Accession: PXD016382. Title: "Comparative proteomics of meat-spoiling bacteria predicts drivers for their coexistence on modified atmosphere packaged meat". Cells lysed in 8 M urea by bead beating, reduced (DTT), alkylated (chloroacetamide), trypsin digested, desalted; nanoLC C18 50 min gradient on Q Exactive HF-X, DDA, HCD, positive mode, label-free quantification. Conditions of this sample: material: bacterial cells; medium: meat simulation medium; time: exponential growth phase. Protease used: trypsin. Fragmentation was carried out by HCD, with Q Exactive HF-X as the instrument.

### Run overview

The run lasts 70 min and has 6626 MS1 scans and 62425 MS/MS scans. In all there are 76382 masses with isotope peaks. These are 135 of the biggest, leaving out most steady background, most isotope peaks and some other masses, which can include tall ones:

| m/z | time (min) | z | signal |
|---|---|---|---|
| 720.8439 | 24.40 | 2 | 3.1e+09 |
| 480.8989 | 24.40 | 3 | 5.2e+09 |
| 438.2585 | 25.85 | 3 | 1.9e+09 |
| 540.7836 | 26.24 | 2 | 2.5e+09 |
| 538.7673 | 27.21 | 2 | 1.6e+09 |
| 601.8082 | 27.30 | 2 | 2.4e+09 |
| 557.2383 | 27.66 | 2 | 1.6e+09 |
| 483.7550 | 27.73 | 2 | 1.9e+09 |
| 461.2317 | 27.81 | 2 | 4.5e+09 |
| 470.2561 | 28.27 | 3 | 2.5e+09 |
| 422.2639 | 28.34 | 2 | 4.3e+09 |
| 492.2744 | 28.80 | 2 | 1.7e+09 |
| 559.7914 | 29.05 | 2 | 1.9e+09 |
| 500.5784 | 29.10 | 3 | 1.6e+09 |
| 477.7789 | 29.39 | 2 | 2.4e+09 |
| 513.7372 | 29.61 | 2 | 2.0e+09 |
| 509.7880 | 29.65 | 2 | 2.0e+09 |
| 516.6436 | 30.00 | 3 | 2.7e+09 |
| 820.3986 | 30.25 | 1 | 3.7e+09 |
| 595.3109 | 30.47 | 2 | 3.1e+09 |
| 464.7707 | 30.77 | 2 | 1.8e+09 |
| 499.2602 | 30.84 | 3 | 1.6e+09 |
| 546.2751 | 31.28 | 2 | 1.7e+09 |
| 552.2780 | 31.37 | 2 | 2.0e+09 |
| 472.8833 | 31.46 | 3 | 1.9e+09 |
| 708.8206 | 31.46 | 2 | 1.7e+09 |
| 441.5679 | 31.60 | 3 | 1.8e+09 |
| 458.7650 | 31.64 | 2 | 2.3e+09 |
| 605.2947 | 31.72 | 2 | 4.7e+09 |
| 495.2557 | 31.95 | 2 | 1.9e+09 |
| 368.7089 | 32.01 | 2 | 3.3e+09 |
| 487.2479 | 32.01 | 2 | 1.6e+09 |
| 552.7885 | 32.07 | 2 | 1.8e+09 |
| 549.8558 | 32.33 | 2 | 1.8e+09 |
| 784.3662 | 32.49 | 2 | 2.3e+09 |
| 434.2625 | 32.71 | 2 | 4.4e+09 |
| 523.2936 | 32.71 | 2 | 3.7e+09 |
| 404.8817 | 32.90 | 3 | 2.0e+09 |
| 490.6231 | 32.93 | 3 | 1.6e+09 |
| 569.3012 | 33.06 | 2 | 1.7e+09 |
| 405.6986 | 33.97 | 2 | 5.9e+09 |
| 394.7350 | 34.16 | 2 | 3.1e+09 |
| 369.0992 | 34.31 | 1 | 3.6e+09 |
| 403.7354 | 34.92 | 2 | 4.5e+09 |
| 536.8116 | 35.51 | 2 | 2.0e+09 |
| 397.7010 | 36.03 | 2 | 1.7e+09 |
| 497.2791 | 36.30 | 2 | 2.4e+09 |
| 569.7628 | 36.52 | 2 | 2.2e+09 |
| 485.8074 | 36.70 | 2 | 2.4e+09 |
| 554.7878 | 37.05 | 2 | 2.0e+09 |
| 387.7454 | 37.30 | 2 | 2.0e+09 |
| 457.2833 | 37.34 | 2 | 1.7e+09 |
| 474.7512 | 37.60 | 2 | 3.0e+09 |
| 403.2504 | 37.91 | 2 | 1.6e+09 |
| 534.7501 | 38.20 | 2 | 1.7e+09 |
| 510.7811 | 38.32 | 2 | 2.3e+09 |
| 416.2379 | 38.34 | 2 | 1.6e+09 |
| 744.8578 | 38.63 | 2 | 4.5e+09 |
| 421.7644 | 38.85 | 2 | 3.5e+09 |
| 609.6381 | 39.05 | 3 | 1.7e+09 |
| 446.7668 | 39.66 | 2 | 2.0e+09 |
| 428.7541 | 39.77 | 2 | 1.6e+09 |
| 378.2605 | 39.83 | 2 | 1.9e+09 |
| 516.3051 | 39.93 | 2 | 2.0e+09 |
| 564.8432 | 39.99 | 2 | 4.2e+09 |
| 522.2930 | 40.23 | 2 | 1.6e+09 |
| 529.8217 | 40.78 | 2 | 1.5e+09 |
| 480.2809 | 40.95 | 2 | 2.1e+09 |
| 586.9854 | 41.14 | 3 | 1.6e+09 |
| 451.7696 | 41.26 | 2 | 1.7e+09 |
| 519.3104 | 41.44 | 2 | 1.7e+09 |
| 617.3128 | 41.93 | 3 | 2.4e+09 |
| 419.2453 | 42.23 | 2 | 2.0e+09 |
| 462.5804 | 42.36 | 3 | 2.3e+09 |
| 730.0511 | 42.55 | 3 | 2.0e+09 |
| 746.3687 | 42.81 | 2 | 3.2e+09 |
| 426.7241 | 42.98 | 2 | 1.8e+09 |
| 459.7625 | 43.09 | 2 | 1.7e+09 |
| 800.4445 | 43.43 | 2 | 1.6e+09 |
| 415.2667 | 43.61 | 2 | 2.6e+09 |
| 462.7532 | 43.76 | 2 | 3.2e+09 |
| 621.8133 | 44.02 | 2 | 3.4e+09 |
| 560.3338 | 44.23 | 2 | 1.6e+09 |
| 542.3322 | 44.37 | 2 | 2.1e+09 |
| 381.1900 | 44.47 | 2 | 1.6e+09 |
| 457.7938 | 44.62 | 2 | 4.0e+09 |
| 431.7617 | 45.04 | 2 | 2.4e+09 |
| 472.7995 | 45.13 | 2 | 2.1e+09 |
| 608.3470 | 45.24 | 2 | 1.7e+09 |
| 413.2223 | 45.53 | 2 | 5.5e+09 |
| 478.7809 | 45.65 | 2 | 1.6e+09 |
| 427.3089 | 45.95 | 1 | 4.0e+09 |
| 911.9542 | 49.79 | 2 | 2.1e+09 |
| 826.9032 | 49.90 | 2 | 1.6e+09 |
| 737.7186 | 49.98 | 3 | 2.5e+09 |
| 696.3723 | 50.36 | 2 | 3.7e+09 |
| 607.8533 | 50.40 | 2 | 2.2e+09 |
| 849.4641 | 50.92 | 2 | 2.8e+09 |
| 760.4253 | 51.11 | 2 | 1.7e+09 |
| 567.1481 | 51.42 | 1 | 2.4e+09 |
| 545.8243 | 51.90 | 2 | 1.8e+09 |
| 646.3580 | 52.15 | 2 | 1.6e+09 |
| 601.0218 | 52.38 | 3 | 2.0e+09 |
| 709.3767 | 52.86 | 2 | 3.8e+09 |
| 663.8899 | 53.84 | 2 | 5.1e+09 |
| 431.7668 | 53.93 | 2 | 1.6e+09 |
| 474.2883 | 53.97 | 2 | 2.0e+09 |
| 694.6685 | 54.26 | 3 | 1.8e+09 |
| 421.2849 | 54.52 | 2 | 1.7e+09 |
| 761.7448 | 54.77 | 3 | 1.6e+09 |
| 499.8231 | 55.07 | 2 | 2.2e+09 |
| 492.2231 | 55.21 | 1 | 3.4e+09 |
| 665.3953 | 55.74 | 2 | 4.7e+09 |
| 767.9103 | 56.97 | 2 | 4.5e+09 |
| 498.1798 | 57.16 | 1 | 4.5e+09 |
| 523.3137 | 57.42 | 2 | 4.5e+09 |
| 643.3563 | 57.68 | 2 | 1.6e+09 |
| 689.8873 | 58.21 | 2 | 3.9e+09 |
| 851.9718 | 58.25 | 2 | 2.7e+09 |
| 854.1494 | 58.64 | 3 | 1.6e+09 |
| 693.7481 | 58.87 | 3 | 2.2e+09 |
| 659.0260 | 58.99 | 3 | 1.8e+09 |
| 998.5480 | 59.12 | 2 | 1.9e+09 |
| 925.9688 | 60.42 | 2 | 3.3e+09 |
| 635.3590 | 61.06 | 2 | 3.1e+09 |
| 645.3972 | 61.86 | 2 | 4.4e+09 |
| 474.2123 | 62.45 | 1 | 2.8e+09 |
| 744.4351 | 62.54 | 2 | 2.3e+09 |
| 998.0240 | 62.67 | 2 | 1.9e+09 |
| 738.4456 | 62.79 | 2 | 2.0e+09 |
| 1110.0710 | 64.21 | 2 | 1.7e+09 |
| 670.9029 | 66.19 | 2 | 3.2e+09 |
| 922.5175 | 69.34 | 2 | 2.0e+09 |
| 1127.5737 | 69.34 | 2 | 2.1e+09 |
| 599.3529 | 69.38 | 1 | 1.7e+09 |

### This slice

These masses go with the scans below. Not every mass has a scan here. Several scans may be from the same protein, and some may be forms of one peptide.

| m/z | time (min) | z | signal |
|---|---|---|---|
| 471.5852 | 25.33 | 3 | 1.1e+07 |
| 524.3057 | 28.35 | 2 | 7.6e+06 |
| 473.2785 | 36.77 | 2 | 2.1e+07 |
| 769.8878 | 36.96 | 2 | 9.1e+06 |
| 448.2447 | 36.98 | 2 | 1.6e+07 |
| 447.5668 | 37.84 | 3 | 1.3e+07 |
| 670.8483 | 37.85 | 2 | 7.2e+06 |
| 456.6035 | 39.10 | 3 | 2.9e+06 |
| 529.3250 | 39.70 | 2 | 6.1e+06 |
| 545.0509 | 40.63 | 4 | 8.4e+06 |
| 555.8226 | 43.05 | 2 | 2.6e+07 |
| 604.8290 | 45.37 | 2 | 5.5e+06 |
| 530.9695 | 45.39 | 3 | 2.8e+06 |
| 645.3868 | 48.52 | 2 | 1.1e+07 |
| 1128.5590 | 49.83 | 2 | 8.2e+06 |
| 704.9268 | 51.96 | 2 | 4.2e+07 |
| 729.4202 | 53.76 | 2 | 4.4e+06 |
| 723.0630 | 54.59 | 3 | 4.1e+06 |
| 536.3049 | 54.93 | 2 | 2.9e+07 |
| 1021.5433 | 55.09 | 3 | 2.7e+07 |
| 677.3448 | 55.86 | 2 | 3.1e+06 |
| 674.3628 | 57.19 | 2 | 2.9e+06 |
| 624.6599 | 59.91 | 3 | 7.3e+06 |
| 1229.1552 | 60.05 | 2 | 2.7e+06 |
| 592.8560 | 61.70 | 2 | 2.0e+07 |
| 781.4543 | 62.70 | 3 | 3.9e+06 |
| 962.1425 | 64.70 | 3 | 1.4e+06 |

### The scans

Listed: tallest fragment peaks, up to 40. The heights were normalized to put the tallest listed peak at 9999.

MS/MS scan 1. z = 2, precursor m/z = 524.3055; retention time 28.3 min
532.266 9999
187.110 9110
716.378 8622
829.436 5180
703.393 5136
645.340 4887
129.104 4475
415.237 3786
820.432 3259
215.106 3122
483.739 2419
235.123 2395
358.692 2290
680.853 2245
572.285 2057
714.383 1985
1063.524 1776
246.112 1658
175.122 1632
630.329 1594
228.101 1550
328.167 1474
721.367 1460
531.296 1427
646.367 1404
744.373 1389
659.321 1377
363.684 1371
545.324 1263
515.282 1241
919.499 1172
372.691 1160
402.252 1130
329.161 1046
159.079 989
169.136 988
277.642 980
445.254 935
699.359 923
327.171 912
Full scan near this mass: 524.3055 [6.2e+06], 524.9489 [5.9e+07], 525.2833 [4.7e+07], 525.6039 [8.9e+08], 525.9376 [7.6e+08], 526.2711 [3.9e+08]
Rank 1: KVVGETMGVK
Posterior probability: 90%
Source protein: Deoxyribose-phosphate aldolase (deoC, A0AAW9K315)
Assigned peaks: 515.282 prec-H2O^2; 721.367 y7; 820.432 y8; 919.499 y9

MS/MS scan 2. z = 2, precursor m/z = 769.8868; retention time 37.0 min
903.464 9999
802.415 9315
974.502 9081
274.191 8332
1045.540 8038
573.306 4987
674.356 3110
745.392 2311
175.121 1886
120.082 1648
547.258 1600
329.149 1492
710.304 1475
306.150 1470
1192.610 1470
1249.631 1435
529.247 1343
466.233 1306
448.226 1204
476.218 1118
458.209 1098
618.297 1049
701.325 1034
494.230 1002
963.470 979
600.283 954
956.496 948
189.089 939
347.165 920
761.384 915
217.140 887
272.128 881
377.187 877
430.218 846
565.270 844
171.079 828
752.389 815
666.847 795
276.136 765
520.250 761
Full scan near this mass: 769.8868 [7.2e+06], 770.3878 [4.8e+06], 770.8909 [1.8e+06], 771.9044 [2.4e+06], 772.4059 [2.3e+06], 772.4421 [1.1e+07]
Rank 1: TSTGFAATGATPSDVR
Posterior probability: 99%
Source protein: Deoxyribose-phosphate aldolase (deoC, A0AAW9K315)
Assigned peaks: 120.082 imm F; 171.079 b2-H2O; 175.121 y1; 189.089 b2; 272.128 b3-H2O; 274.191 y2; 276.136 GFA internal; 306.150 TGF internal; 329.149 b4-H2O; 347.165 b4; 377.187 TGFA internal; 466.233 a5; 476.218 b5-H2O; 494.230 b5; 547.258 b6-H2O; 565.270 b6; 573.306 y5; 618.297 b7-H2O; 674.356 y6; 745.392 y7; 802.415 y8; 903.464 y9; 956.496 y10-H2O; 974.502 y10; 1045.540 y11; 1192.610 y12; 1249.631 y13

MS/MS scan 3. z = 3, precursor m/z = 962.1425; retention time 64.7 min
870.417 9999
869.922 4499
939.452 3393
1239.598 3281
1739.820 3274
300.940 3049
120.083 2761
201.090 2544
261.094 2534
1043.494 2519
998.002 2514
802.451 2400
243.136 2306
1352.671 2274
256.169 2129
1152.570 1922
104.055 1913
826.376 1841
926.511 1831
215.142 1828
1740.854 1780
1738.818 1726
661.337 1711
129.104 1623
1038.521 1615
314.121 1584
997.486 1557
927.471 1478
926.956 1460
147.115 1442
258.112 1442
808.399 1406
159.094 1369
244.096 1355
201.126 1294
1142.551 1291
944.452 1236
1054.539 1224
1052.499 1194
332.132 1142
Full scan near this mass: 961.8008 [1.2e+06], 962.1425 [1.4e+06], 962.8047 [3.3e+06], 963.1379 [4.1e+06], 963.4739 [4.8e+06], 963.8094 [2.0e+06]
Rank 1: EAMEQWLAAIPEFNTVTHN(+0.98)EEFFK as its M+2 isotope
Posterior probability: 80%
Source protein: ABC transporter ATP-binding protein (RAK27_03775, A0AAW9K027), if the peptide is right
Assigned peaks: 104.055 imm M; 120.083 imm F; 129.104 y1-H2O; 147.115 y1; 159.094 imm W; 201.090 b2; 256.169 LAA internal; 314.121 b3-H2O; 332.132 b3; 870.417 y14^2; 926.956 y15^2; 998.002 y17^2; 1054.539 y18^2; 1739.820 y14

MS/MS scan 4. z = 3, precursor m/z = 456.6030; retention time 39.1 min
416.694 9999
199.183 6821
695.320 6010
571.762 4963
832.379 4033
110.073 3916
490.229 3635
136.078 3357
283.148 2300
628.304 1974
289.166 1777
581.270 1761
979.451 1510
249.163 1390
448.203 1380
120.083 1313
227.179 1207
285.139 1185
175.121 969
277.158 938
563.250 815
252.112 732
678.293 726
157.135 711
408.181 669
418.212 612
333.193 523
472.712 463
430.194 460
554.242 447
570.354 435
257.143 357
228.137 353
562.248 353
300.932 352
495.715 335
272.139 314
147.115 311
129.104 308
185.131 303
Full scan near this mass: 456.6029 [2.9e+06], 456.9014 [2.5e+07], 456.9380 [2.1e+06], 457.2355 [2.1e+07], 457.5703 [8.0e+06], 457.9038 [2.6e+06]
Rank 1: DRPLVLNQVSAR
Posterior probability: 90%
Source protein: ABC transporter ATP-binding protein (RAK27_03775, A0AAW9K027)
Assigned peaks: 175.121 y1; 272.139 b2; 333.193 y3

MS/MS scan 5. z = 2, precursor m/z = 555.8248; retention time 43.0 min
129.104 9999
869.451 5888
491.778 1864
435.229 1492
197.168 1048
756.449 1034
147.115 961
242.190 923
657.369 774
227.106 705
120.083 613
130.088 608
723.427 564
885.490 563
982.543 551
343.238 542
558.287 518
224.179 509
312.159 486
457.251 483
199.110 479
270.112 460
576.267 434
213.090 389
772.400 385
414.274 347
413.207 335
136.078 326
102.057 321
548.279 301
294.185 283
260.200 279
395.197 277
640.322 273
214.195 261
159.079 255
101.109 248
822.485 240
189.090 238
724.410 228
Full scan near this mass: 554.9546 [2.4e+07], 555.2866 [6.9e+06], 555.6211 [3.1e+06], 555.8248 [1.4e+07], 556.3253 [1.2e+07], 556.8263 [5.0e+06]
Rank 1: KIPDVTYFK
Posterior probability: 90%
Source protein: Diacylglycerol kinase family lipid kinase (RAK27_05590, A0AAW9K314)
Assigned peaks: 101.109 a1; 120.083 imm F; 129.104 y1-H2O; 130.088 y1-NH3; 136.078 imm Y; 147.115 y1; 213.090 PD internal; 214.195 a2; 224.179 b2-H2O; 242.190 b2; 294.185 y2; 312.159 PDV internal; 413.207 PDVT internal; 435.229 y7^2; 457.251 y3; 657.369 y5; 772.400 y6; 869.451 y7; 982.543 y8
Likely interfering peptide: GAPEGWVAPVK, charge 2, m/z 555.81; its peaks: 343.238 y3; 414.274 y4; 756.449 y7; 885.490 y8

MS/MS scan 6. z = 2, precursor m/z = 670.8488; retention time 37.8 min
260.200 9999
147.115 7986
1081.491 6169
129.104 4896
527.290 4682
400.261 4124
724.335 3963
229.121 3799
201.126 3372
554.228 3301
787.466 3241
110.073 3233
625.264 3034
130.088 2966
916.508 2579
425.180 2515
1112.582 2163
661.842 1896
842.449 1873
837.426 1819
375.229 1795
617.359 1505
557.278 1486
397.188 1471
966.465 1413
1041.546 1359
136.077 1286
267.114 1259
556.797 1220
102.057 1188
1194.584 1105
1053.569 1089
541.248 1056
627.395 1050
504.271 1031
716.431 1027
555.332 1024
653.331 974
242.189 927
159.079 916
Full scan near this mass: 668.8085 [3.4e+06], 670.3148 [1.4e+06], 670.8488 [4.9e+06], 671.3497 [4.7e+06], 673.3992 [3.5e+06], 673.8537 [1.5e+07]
Rank 1: TGEHEAVLEDLK
Posterior probability: 99%
Source protein: Deoxyribose-phosphate aldolase (deoC, A0AAW9K315)
Assigned peaks: 102.057 imm E; 110.073 imm H; 129.104 y1-H2O; 130.088 y1-NH3; 147.115 y1; 159.079 b2; 201.126 DL-CO internal; 229.121 DL internal; 242.189 y2-H2O; 260.200 y2; 267.114 EH internal; 375.229 y3; 397.188 a4; 425.180 b4; 504.271 y4; 527.290 y9^2; 541.248 b10^2; 554.228 b5; 617.359 y5; 625.264 b6; 661.842 prec-H2O^2; 716.431 y6; 724.335 b7; 787.466 y7; 837.426 b8; 916.508 y8; 966.465 b9; 1053.569 y9; 1081.491 b10; 1194.584 b11

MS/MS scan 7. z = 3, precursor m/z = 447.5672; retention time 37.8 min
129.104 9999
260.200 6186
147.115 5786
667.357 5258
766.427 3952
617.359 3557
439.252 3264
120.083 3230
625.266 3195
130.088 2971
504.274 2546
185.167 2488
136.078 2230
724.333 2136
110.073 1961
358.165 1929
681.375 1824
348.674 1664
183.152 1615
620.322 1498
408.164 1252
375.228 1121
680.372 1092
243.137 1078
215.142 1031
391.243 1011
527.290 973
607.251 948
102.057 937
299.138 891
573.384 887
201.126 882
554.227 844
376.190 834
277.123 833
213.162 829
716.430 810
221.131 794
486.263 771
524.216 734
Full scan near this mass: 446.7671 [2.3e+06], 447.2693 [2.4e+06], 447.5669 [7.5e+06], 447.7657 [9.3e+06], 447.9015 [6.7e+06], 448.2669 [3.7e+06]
Same neutral mass as scan 6, at another charge and at about the same time. Recurring here: that scan's b7, y1, y2, y3, y4, y5, y6 and y9^2.
Rank 1: TGEHEAVLEDLK
Posterior probability: 99%
Source protein: Deoxyribose-phosphate aldolase (deoC, A0AAW9K315)
Assigned peaks: 102.057 imm E; 110.073 imm H; 129.104 y1-H2O; 130.088 y1-NH3; 147.115 y1; 185.167 VL-CO internal; 213.162 VL internal; 215.142 LE-CO internal; 243.137 LE internal; 260.200 y2; 358.165 LED internal; 375.228 y3; 486.263 y4-H2O; 504.274 y4; 527.290 y9^2; 554.227 b5; 607.251 b6-H2O; 617.359 y5; 620.322 y11^2; 625.266 b6; 716.430 y6; 724.333 b7

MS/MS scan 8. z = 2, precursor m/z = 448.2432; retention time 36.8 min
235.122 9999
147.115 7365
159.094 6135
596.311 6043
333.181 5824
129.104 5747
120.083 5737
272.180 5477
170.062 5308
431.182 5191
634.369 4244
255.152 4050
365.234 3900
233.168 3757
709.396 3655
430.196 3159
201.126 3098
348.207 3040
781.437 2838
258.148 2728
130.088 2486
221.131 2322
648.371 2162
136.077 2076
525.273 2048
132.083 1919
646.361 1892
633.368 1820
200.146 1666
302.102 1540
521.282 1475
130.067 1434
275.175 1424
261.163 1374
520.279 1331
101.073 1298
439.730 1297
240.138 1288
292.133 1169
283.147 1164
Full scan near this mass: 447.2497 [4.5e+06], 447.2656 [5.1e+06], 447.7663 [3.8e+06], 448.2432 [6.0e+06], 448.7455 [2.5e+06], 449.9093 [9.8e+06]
Rank 1: WLASYQK
Posterior probability: 99%
Source protein: GntR family transcriptional regulator (RAK27_10255, A0AAW9JUU5)
Assigned peaks: 101.073 imm Q; 129.104 y1-H2O; 130.088 y1-NH3; 136.077 imm Y; 147.115 y1; 159.094 imm W; 258.148 y2-NH3; 272.180 a2; 275.175 y2; 439.730 prec-NH3^2; 525.273 y4; 596.311 y5; 709.396 y6

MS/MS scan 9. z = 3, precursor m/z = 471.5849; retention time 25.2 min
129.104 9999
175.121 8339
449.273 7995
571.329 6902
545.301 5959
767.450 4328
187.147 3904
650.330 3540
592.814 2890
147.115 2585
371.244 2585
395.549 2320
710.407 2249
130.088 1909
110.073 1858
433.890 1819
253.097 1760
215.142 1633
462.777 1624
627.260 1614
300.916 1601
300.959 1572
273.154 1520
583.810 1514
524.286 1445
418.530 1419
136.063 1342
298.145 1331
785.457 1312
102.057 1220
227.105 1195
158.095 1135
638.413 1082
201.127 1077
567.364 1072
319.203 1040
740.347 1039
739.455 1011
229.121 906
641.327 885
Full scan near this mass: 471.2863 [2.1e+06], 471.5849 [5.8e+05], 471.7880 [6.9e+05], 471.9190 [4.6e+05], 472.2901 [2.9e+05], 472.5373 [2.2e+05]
Rank 1: IDHTC(+57.02)LKPEATK
Posterior probability: 99%
Source protein: Deoxyribose-phosphate aldolase (deoC, A0AAW9K315)
Assigned peaks: 102.057 imm E; 110.073 imm H; 129.104 y1-H2O; 130.088 y1-NH3; 147.115 y1; 201.127 a2; 229.121 b2; 273.154 y5^2; 298.145 PEA internal; 319.203 y3; 395.549 y10^3; 433.890 y11^3; 524.286 y9^2; 545.301 y5; 583.810 y10-H2O^2; 592.814 y10^2; 627.260 b5; 641.327 y11-H2O^2; 650.330 y11^2; 740.347 b6

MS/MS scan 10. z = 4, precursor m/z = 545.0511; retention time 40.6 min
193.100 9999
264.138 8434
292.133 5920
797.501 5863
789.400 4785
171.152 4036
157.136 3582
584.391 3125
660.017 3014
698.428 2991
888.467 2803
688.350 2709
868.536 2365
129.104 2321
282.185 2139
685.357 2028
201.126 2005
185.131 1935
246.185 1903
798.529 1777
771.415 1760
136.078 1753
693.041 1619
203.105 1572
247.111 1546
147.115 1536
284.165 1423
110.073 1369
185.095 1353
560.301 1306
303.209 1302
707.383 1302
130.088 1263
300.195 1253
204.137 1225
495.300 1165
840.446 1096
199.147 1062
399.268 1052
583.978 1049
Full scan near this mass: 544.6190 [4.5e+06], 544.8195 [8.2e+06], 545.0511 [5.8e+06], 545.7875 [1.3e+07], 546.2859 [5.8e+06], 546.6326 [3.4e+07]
Rank 1: VVDIAHQLSQRPQDLSGGQK as its M+1 isotope
Posterior probability: 90%
Source protein: ABC transporter ATP-binding protein (RAK27_03775, A0AAW9K027)
Assigned peaks: 110.073 imm H; 129.104 y1-H2O; 130.088 y1-NH3; 147.115 y1; 171.152 a2; 199.147 b2; 560.301 y15^3; 583.978 y16^3; 660.017 y18^3; 693.041 y19^3; 707.383 y13^2; 771.415 y14^2

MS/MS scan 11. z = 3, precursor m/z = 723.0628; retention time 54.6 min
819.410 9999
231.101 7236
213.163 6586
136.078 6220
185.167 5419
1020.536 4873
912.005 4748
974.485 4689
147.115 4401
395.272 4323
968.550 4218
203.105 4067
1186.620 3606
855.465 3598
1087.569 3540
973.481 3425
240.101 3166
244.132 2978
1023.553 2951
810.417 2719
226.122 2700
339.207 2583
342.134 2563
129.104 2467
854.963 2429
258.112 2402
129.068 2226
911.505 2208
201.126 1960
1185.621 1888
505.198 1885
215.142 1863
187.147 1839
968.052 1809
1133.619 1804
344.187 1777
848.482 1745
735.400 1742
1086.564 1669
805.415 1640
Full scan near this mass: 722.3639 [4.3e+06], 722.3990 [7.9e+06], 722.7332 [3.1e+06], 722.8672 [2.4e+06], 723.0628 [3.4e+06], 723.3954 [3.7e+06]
Rank 1: TEILSETGIREPLYLTAMK as its M+2 isotope
Posterior probability: 60%
Source protein: ABC transporter ATP-binding protein (RAK27_03775, A0AAW9K027), if the peptide is right
Assigned peaks: 129.104 y1-H2O; 136.078 imm Y; 147.115 y1; 203.105 a2; 231.101 b2; 344.187 b3; 854.963 y15^2; 855.465 y15^2 isotope; 911.505 y16^2; 912.005 y16^2 isotope; 968.052 y17^2; 968.550 y17^2 isotope

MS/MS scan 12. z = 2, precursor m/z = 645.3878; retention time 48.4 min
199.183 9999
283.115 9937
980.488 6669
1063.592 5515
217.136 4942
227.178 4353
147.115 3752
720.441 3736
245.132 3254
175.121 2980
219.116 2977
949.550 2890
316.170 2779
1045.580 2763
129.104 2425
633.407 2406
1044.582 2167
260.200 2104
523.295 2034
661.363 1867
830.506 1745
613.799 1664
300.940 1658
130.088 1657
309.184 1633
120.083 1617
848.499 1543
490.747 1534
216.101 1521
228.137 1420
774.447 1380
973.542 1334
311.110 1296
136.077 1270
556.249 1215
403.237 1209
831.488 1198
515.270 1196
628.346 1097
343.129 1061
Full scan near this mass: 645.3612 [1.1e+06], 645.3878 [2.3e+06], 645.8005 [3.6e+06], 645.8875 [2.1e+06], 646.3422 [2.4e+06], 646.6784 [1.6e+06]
Rank 1: LLNTQSPYLLK
Posterior probability: 99%
Source protein: GntR family transcriptional regulator (RAK27_10255, A0AAW9JUU5)
Assigned peaks: 129.104 y1-H2O; 130.088 y1-NH3; 136.077 imm Y; 147.115 y1; 199.183 a2; 216.101 NT internal; 227.178 b2; 228.137 LN internal; 260.200 y2; 523.295 y9-H2O^2; 633.407 y5; 720.441 y6; 848.499 y7; 949.550 y8; 1045.580 y9-H2O; 1063.592 y9

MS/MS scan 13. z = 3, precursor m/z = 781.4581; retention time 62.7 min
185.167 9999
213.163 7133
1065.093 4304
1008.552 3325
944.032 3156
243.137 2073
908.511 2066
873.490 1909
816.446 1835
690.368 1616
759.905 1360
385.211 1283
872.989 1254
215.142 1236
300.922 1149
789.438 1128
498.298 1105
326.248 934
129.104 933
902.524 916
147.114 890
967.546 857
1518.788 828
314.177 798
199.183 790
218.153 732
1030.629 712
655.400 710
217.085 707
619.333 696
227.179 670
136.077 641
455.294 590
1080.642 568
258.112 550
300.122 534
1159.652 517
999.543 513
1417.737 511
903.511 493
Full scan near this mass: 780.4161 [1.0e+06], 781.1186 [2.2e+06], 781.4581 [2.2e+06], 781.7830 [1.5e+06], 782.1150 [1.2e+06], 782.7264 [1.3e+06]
Rank 1: VIIEAALLTEEEKIVAC(+57.02)QLAK as its M+1 isotope
Posterior probability: 90%
Source protein: Deoxyribose-phosphate aldolase (deoC, A0AAW9K315)
Assigned peaks: 129.104 y1-H2O; 147.114 y1; 185.167 a2; 199.183 II-CO internal; 213.163 b2; 215.142 LT internal; 218.153 y2; 227.179 II internal; 243.137 IE internal; 314.177 IEA internal; 326.248 b3; 385.211 IEAA internal; 455.294 b4; 619.333 y5; 690.368 y6; 759.905 y13^2; 789.438 y7; 816.446 y14^2; 872.989 y15^2; 873.490 y15^2 isotope; 902.524 y8; 908.511 y16^2; 944.032 y17^2; 999.543 y18-H2O^2; 1008.552 y18^2; 1030.629 y9; 1065.093 y19^2; 1159.652 y10; 1417.737 y12; 1518.788 y13

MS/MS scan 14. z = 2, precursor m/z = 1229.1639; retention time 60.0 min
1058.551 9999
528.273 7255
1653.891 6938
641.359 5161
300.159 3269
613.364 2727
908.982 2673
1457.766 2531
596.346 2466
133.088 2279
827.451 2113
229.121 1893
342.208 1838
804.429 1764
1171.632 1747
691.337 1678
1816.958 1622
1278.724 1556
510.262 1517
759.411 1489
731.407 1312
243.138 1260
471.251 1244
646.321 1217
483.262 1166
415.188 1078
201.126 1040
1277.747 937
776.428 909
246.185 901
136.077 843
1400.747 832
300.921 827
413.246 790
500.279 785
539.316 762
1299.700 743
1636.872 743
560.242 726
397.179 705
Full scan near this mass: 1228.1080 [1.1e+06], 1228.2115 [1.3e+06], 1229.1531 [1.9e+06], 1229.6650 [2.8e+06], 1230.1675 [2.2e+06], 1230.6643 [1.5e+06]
Rank 1: DILEGIYPVGTQIPTENELEVK
Posterior probability: 99%
Source protein: GntR family transcriptional regulator (RAK27_10255, A0AAW9JUU5)
Assigned peaks: 136.077 imm Y; 201.126 a2; 229.121 b2; 243.138 LE internal; 246.185 y2; 300.159 LEG internal; 342.208 b3; 413.246 ILEG internal; 471.251 b4; 483.262 PVGTQ internal; 500.279 a5; 510.262 b5-H2O; 528.273 b5; 596.346 PVGTQI internal; 613.364 a6; 641.359 b6; 731.407 y6; 776.428 a7; 804.429 b7; 827.451 y15^2; 908.982 y16^2; 1058.551 y9; 1171.632 y10; 1299.700 y11; 1400.747 y12; 1457.766 y13; 1636.872 y15-NH3; 1653.891 y15; 1816.958 y16

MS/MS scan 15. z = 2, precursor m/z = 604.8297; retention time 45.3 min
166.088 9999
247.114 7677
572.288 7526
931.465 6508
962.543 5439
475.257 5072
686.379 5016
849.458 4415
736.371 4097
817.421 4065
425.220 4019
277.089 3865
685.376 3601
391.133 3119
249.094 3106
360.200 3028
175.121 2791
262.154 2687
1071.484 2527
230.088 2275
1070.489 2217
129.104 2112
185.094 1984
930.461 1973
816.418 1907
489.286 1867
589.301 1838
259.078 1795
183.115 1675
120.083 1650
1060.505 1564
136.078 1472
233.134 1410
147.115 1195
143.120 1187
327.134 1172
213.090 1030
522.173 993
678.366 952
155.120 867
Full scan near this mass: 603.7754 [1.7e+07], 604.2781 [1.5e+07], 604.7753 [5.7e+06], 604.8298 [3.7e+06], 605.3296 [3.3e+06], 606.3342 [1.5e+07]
Rank 1: VM(+15.99)IIFNPSSGK
Posterior probability: 99%
Source protein: Diacylglycerol kinase family lipid kinase (RAK27_05590, A0AAW9K314)
Assigned peaks: 120.083 imm F; 129.104 y1-H2O; 147.115 y1; 183.115 b2-CH4SO; 247.114 b2; 360.200 b3; 475.257 y5; 589.301 y6; 736.371 y7; 849.458 y8; 962.543 y9
Likely interfering peptide: M(+15.99)ENMLFYSR, charge 2, m/z 603.78; its peaks: 175.121 y1; 262.154 y2; 277.089 b2; 391.133 b3; 425.220 y3; 522.173 b4; 572.288 y4; 685.376 y5; 816.418 y6; 930.461 y7

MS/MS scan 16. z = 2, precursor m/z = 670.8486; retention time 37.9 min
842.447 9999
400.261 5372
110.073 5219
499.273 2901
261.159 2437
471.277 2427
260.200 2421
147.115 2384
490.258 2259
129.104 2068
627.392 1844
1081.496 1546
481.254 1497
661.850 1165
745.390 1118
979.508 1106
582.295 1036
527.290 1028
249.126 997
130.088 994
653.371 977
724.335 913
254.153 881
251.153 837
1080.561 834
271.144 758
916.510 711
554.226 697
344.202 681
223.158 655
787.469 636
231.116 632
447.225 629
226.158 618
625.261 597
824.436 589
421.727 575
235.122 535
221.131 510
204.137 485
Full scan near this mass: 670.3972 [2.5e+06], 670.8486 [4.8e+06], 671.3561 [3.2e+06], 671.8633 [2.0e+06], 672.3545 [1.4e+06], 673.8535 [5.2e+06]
The same precursor as scan 6 and at about the same time. Recurring here: that scan's b6, b7, b10, y1, y2, y7, y8 and y9^2.
Rank 1: TGEHEAVLEDLK
Posterior probability: 99%
Source protein: Deoxyribose-phosphate aldolase (deoC, A0AAW9K315)
Assigned peaks: 110.073 imm H; 129.104 y1-H2O; 130.088 y1-NH3; 147.115 y1; 260.200 y2; 527.290 y9^2; 554.226 b5; 625.261 b6; 724.335 b7; 787.469 y7; 916.510 y8; 1081.496 b10
Likely interfering peptide: FTIHPGIQADGGK, charge 2, m/z 670.86; its peaks: 204.137 y2; 249.126 b2; 261.159 y3; 447.225 y5; 499.273 b4; 745.390 y8; 842.447 y9; 979.508 y10; 1080.561 b10

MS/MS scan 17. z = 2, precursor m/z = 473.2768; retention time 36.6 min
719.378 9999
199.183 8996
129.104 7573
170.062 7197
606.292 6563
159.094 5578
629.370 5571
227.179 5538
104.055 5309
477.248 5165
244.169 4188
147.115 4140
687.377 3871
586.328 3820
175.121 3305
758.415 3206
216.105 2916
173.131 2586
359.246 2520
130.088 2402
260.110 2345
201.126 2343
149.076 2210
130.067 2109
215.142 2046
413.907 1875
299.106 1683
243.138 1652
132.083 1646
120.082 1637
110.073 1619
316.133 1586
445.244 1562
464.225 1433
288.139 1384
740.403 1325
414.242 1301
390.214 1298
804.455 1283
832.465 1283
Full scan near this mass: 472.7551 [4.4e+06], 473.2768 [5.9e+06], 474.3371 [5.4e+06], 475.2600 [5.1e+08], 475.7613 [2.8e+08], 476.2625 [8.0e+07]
Rank 1: LLIESGASR
Posterior probability: 98%
Source protein: Deoxyribose-phosphate aldolase (deoC, A0AAW9K315)
Assigned peaks: 175.121 y1; 199.183 a2; 227.179 b2; 390.214 y4; 477.248 y5; 606.292 y6; 719.378 y7; 832.465 y8

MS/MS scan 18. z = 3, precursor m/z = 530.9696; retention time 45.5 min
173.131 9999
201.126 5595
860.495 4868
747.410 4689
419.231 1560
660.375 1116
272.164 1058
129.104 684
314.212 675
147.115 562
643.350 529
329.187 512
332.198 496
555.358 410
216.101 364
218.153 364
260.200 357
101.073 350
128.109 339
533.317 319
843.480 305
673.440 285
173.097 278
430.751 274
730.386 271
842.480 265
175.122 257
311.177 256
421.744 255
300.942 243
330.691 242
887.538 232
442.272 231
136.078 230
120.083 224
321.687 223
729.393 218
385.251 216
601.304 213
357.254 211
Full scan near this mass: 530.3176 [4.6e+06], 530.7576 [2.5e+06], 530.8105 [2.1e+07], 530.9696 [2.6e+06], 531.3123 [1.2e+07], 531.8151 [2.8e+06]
Rank 1: KAIEILANEGYLEK
Posterior probability: 60%
Source protein: GntR family transcriptional regulator (RAK27_10255, A0AAW9JUU5), if the peptide is right
Assigned peaks: 136.078 imm Y; 147.115 y1; 442.272 b4; 555.358 b5

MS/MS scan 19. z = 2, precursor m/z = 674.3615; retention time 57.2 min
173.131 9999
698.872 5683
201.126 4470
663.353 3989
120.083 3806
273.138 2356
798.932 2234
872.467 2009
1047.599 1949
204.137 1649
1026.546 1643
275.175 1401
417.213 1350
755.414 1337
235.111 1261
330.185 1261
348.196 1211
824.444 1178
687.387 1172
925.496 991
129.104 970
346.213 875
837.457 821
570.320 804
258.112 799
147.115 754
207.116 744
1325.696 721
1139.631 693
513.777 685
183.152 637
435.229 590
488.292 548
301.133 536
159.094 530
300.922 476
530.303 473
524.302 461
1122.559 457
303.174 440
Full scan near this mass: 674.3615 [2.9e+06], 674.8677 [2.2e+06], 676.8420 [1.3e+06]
Rank 1: NWPISALSFGQK
Posterior probability: 90%
Source protein: ABC transporter ATP-binding protein (RAK27_03775, A0AAW9K027)
Assigned peaks: 120.083 imm F; 129.104 y1-H2O; 147.115 y1; 159.094 imm W; 273.138 a2; 275.175 y2; 301.133 b2; 524.302 y10^2; 837.457 y8; 1047.599 y10

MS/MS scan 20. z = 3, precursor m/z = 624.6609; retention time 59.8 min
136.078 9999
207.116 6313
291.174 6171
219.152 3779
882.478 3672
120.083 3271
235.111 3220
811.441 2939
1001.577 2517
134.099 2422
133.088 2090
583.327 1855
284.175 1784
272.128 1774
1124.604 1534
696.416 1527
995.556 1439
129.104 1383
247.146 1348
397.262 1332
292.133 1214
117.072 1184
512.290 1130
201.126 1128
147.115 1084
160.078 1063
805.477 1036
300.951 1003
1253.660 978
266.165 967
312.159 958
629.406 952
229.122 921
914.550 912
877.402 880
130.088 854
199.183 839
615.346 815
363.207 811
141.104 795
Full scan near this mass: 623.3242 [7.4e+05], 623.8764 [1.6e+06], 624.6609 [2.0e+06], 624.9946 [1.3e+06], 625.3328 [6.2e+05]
Rank 1: YAGVDLEELADLADIHK
Posterior probability: 99%
Source protein: ABC transporter ATP-binding protein (RAK27_03775, A0AAW9K027)
Assigned peaks: 129.104 y1-H2O; 130.088 y1-NH3; 136.078 imm Y; 147.115 y1; 201.126 DL-CO internal; 207.116 a2; 229.122 DL internal; 235.111 b2; 266.165 y2-H2O; 272.128 GVD internal; 284.175 y2; 292.133 b3; 397.262 y3; 512.290 y4; 583.327 y5; 696.416 y6; 811.441 y7; 877.402 b8; 882.478 y8; 995.556 y9; 1124.604 y10; 1253.660 y11

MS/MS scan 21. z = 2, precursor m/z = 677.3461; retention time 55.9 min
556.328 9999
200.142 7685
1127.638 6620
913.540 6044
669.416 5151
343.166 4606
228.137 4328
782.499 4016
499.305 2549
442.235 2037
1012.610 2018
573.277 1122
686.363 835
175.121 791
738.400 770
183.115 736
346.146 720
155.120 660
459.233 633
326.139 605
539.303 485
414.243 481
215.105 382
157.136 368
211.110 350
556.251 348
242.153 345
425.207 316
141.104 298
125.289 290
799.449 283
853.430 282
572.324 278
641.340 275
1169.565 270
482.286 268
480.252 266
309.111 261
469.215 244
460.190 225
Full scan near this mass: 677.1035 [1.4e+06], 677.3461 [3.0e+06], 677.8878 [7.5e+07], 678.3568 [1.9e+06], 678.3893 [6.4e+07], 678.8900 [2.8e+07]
Rank 1: ALGMQDPFAFTR
Posterior probability: 90%
Source protein: ABC transporter ATP-binding protein (RAK27_03775, A0AAW9K027)
Assigned peaks: 157.136 a2; 175.121 y1; 242.153 b3; 641.340 y5; 738.400 y6; 853.430 y7; 1169.565 y10
Likely interfering peptide: NIDVMLLGPQVR, charge 2, m/z 677.88; its peaks: 228.137 b2; 343.166 b3; 442.235 b4; 499.305 y4; 556.328 y5; 573.277 b5; 669.416 y6; 686.363 b6; 782.499 y7; 799.449 b7; 913.540 y8; 1012.610 y9; 1127.638 y10

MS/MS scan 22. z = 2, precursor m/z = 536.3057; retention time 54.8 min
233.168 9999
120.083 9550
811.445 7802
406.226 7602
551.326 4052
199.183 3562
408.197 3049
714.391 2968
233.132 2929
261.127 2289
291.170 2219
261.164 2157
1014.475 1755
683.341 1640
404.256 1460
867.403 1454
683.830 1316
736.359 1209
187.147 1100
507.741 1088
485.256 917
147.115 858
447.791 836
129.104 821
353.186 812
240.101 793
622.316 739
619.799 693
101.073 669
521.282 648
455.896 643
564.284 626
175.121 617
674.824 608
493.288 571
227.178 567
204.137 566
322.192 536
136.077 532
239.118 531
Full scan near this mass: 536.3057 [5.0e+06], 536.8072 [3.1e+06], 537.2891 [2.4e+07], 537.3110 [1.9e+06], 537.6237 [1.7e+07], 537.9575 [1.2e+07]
Rank 1: FLPYFISGK
Posterior probability: 99%
Source protein: Diacylglycerol kinase family lipid kinase (RAK27_05590, A0AAW9K314)
Assigned peaks: 120.083 imm F; 129.104 y1-H2O; 136.077 imm Y; 147.115 y1; 204.137 y2; 233.132 PY-CO internal; 233.168 a2; 261.127 PY internal; 261.164 b2; 291.170 y3; 404.256 y4; 406.226 y7^2; 408.197 PYF internal; 493.288 a4; 521.282 b4; 551.326 y5; 714.391 y6; 811.445 y7
Likely interfering peptide: LIQQLFMNHYFR, charge 3, m/z 537.29; its peaks: 175.121 y1; 227.178 b2; 322.192 y2; 485.256 y3; 622.316 y4; 736.359 y5; 867.403 y6; 1014.475 y7

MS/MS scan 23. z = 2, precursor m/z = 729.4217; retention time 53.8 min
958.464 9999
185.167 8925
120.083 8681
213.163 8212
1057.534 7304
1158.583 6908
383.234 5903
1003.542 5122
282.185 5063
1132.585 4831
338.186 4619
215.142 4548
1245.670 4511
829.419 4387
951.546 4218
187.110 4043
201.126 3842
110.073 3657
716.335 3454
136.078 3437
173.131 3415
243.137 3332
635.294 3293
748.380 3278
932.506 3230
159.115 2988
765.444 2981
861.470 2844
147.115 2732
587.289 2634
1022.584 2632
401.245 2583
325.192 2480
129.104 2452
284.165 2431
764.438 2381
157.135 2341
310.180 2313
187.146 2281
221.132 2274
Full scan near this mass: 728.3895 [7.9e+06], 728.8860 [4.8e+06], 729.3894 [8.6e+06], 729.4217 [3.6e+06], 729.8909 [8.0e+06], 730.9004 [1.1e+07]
Rank 1: VIIEAALLTEEEK
Posterior probability: 99%
Source protein: Deoxyribose-phosphate aldolase (deoC, A0AAW9K315)
Assigned peaks: 129.104 y1-H2O; 147.115 y1; 185.167 a2; 213.163 b2; 635.294 y5; 748.380 y6; 861.470 y7; 932.506 y8; 1003.542 y9; 1132.585 y10; 1245.670 y11

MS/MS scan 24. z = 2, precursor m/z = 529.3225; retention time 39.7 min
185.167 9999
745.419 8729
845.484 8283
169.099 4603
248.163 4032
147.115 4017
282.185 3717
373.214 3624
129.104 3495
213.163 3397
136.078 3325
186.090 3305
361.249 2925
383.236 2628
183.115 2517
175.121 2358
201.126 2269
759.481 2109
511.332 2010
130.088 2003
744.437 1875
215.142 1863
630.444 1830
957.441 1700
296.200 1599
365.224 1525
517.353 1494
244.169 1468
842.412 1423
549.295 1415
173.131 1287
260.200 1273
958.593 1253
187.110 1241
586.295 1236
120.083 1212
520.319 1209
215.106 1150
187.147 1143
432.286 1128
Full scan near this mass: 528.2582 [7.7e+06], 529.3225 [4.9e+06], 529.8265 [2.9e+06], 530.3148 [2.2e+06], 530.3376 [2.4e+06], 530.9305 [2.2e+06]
Rank 1: VLTNQELIK
Posterior probability: 99%
Source protein: ABC transporter ATP-binding protein (RAK27_03775, A0AAW9K027)
Assigned peaks: 129.104 y1-H2O; 130.088 y1-NH3; 147.115 y1; 185.167 a2; 213.163 b2; 260.200 y2; 296.200 b3-H2O; 520.319 prec-H2O^2; 744.437 y6; 845.484 y7

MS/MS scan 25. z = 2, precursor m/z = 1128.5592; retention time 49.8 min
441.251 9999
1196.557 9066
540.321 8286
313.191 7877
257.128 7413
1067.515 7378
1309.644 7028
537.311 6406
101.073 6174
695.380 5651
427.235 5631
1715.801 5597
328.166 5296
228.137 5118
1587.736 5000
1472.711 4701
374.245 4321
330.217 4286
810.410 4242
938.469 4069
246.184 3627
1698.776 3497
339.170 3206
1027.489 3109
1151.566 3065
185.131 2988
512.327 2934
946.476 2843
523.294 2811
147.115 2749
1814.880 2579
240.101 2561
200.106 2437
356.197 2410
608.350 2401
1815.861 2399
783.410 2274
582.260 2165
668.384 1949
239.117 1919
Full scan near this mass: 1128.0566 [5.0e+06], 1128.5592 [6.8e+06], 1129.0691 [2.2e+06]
Rank 1: IAQQVQDYLEEQDSAYQVK as its M+1 isotope
Posterior probability: 99%
Source protein: Diacylglycerol kinase family lipid kinase (RAK27_05590, A0AAW9K314)
Assigned peaks: 101.073 imm Q; 147.115 y1; 185.131 b2; 200.106 AQ internal; 228.137 QV internal; 246.184 y2; 257.128 QQ internal; 313.191 b3; 328.166 AQQ internal; 356.197 QQV internal; 374.245 y3; 427.235 AQQV internal; 441.251 b4; 512.327 a5; 523.294 b5-NH3; 537.311 y4; 540.321 b5; 608.350 y5; 668.384 b6; 695.380 y6; 783.410 b7; 810.410 y7; 938.469 y8; 946.476 b8; 1027.489 y17-NH3^2; 1067.515 y9; 1196.557 y10; 1309.644 y11; 1472.711 y12; 1587.736 y13; 1698.776 y14-NH3; 1715.801 y14; 1814.880 y15

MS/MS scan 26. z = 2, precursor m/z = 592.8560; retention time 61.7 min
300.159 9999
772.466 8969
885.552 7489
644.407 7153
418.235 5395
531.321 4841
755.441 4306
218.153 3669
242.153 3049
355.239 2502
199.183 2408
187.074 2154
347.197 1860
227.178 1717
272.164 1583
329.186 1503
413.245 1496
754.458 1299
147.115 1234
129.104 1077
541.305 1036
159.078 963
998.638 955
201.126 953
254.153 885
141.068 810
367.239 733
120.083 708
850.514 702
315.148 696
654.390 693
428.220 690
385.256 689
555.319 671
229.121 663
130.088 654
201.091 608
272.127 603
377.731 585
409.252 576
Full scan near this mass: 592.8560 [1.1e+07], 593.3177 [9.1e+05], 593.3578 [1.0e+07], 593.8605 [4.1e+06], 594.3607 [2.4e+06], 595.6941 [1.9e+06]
Rank 1: ADILQLIAEAK
Posterior probability: 99%
Source protein: Deoxyribose-phosphate aldolase (deoC, A0AAW9K315)
Assigned peaks: 129.104 y1-H2O; 130.088 y1-NH3; 147.115 y1; 159.078 a2; 187.074 b2; 199.183 IL-CO internal; 201.091 AE internal; 201.126 y2-NH3; 218.153 y2; 227.178 IL internal; 229.121 DI internal; 242.153 LQ internal; 272.127 AEA internal; 272.164 a3; 300.159 b3; 329.186 y3-H2O; 347.197 y3; 355.239 ILQ internal; 377.731 y7-H2O^2; 413.245 b4; 418.235 y4; 531.321 y5; 541.305 b5; 644.407 y6; 654.390 b6; 754.458 y7-H2O; 755.441 y7-NH3; 772.466 y7; 885.552 y8; 998.638 y9

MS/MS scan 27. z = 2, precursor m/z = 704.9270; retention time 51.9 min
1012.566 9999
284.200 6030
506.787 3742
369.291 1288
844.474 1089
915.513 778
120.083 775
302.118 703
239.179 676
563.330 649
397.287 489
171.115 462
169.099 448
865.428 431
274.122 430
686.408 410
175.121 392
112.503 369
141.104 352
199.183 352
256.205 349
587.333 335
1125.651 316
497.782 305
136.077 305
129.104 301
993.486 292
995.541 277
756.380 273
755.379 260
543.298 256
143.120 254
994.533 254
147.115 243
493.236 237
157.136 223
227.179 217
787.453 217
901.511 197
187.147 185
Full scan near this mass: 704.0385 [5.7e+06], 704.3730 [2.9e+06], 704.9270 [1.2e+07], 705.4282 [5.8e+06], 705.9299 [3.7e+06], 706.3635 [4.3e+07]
Rank 1: LGIIPAGTVNNLAR
Posterior probability: 99%
Source protein: Diacylglycerol kinase family lipid kinase (RAK27_05590, A0AAW9K314)
Assigned peaks: 141.104 PA-CO internal; 143.120 a2; 169.099 PA internal; 171.115 b2; 175.121 y1; 199.183 II-CO internal; 227.179 II internal; 256.205 a3; 284.200 b3; 369.291 a4; 397.287 b4; 497.782 y10-H2O^2; 506.787 y10^2; 563.330 y11^2; 587.333 y5; 686.408 y6; 787.453 y7; 844.474 y8; 915.513 y9; 995.541 y10-NH3; 1012.566 y10; 1125.651 y11

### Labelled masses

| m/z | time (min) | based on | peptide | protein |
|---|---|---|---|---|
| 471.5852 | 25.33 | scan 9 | IDHTC(+57.02)LKPEATK | deoC |
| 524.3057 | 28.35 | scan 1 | KVVGETMGVK | deoC |
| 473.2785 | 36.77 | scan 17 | LLIESGASR | deoC |
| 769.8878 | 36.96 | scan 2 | TSTGFAATGATPSDVR | deoC |
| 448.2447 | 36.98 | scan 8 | WLASYQK | GntR family transcriptional regulator (A0AAW9JUU5) |
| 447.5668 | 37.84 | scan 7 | TGEHEAVLEDLK | deoC |
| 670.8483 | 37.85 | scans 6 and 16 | TGEHEAVLEDLK | deoC |
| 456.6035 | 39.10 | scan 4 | DRPLVLNQVSAR | ABC transporter ATP-binding protein (A0AAW9K027) |
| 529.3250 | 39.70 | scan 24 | VLTNQELIK | ABC transporter ATP-binding protein (A0AAW9K027) |
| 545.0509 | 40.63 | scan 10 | VVDIAHQLSQRPQDLSGGQK as its M+1 isotope | ABC transporter ATP-binding protein (A0AAW9K027) |
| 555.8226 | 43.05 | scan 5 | KIPDVTYFK | Diacylglycerol kinase family lipid kinase (A0AAW9K314) |
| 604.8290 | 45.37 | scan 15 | VM(+15.99)IIFNPSSGK | Diacylglycerol kinase family lipid kinase (A0AAW9K314) |
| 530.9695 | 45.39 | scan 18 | KAIEILANEGYLEK (uncertain) | GntR family transcriptional regulator (A0AAW9JUU5), if the peptide is right |
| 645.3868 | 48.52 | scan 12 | LLNTQSPYLLK | GntR family transcriptional regulator (A0AAW9JUU5) |
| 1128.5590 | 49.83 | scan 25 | IAQQVQDYLEEQDSAYQVK as its M+1 isotope | Diacylglycerol kinase family lipid kinase (A0AAW9K314) |
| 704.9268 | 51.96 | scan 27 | LGIIPAGTVNNLAR | Diacylglycerol kinase family lipid kinase (A0AAW9K314) |
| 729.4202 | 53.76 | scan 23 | VIIEAALLTEEEK | deoC |
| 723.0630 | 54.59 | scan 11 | TEILSETGIREPLYLTAMK as its M+2 isotope (uncertain) | ABC transporter ATP-binding protein (A0AAW9K027), if the peptide is right |
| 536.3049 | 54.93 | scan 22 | FLPYFISGK | Diacylglycerol kinase family lipid kinase (A0AAW9K314) |
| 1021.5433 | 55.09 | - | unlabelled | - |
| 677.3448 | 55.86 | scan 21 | ALGMQDPFAFTR | ABC transporter ATP-binding protein (A0AAW9K027) |
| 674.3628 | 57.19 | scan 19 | NWPISALSFGQK | ABC transporter ATP-binding protein (A0AAW9K027) |
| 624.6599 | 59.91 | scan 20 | YAGVDLEELADLADIHK | ABC transporter ATP-binding protein (A0AAW9K027) |
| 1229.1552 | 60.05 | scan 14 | DILEGIYPVGTQIPTENELEVK | GntR family transcriptional regulator (A0AAW9JUU5) |
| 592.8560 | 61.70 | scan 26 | ADILQLIAEAK | deoC |
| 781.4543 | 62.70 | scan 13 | VIIEAALLTEEEKIVAC(+57.02)QLAK as its M+1 isotope | deoC |
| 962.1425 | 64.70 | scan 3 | EAMEQWLAAIPEFNTVTHN(+0.98)EEFFK as its M+2 isotope (uncertain) | ABC transporter ATP-binding protein (A0AAW9K027), if the peptide is right |

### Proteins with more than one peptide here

- Scans 1, 2, 6, 7, 9, 13, 16, 17, 23 and 26: 8 peptides of Deoxyribose-phosphate aldolase (deoC, A0AAW9K315). These scans cover residues 7-29, 99-110, 124-144, 153-168, 172-181 and 194-202 of its 216 residues.
- Scans 4, 10, 19, 20, 21 and 24: 6 peptides of ABC transporter ATP-binding protein (RAK27_03775, A0AAW9K027). These scans cover residues 132-151, 256-272, 314-325, 431-442, 523-531 and 546-557 of its 569 residues. Scans 3 and 11 may belong here too.
- Scans 5, 15, 22, 25 and 27: 5 peptides of Diacylglycerol kinase family lipid kinase (RAK27_05590, A0AAW9K314). These scans cover residues 5-15, 21-39, 89-102, 237-245 and 248-256 of its 297 residues.
- Scans 8, 12 and 14: 3 peptides of GntR family transcriptional regulator (RAK27_10255, A0AAW9JUU5). These scans cover residues 18-39, 164-170 and 191-201 of its 234 residues. Scan 18 may belong here too.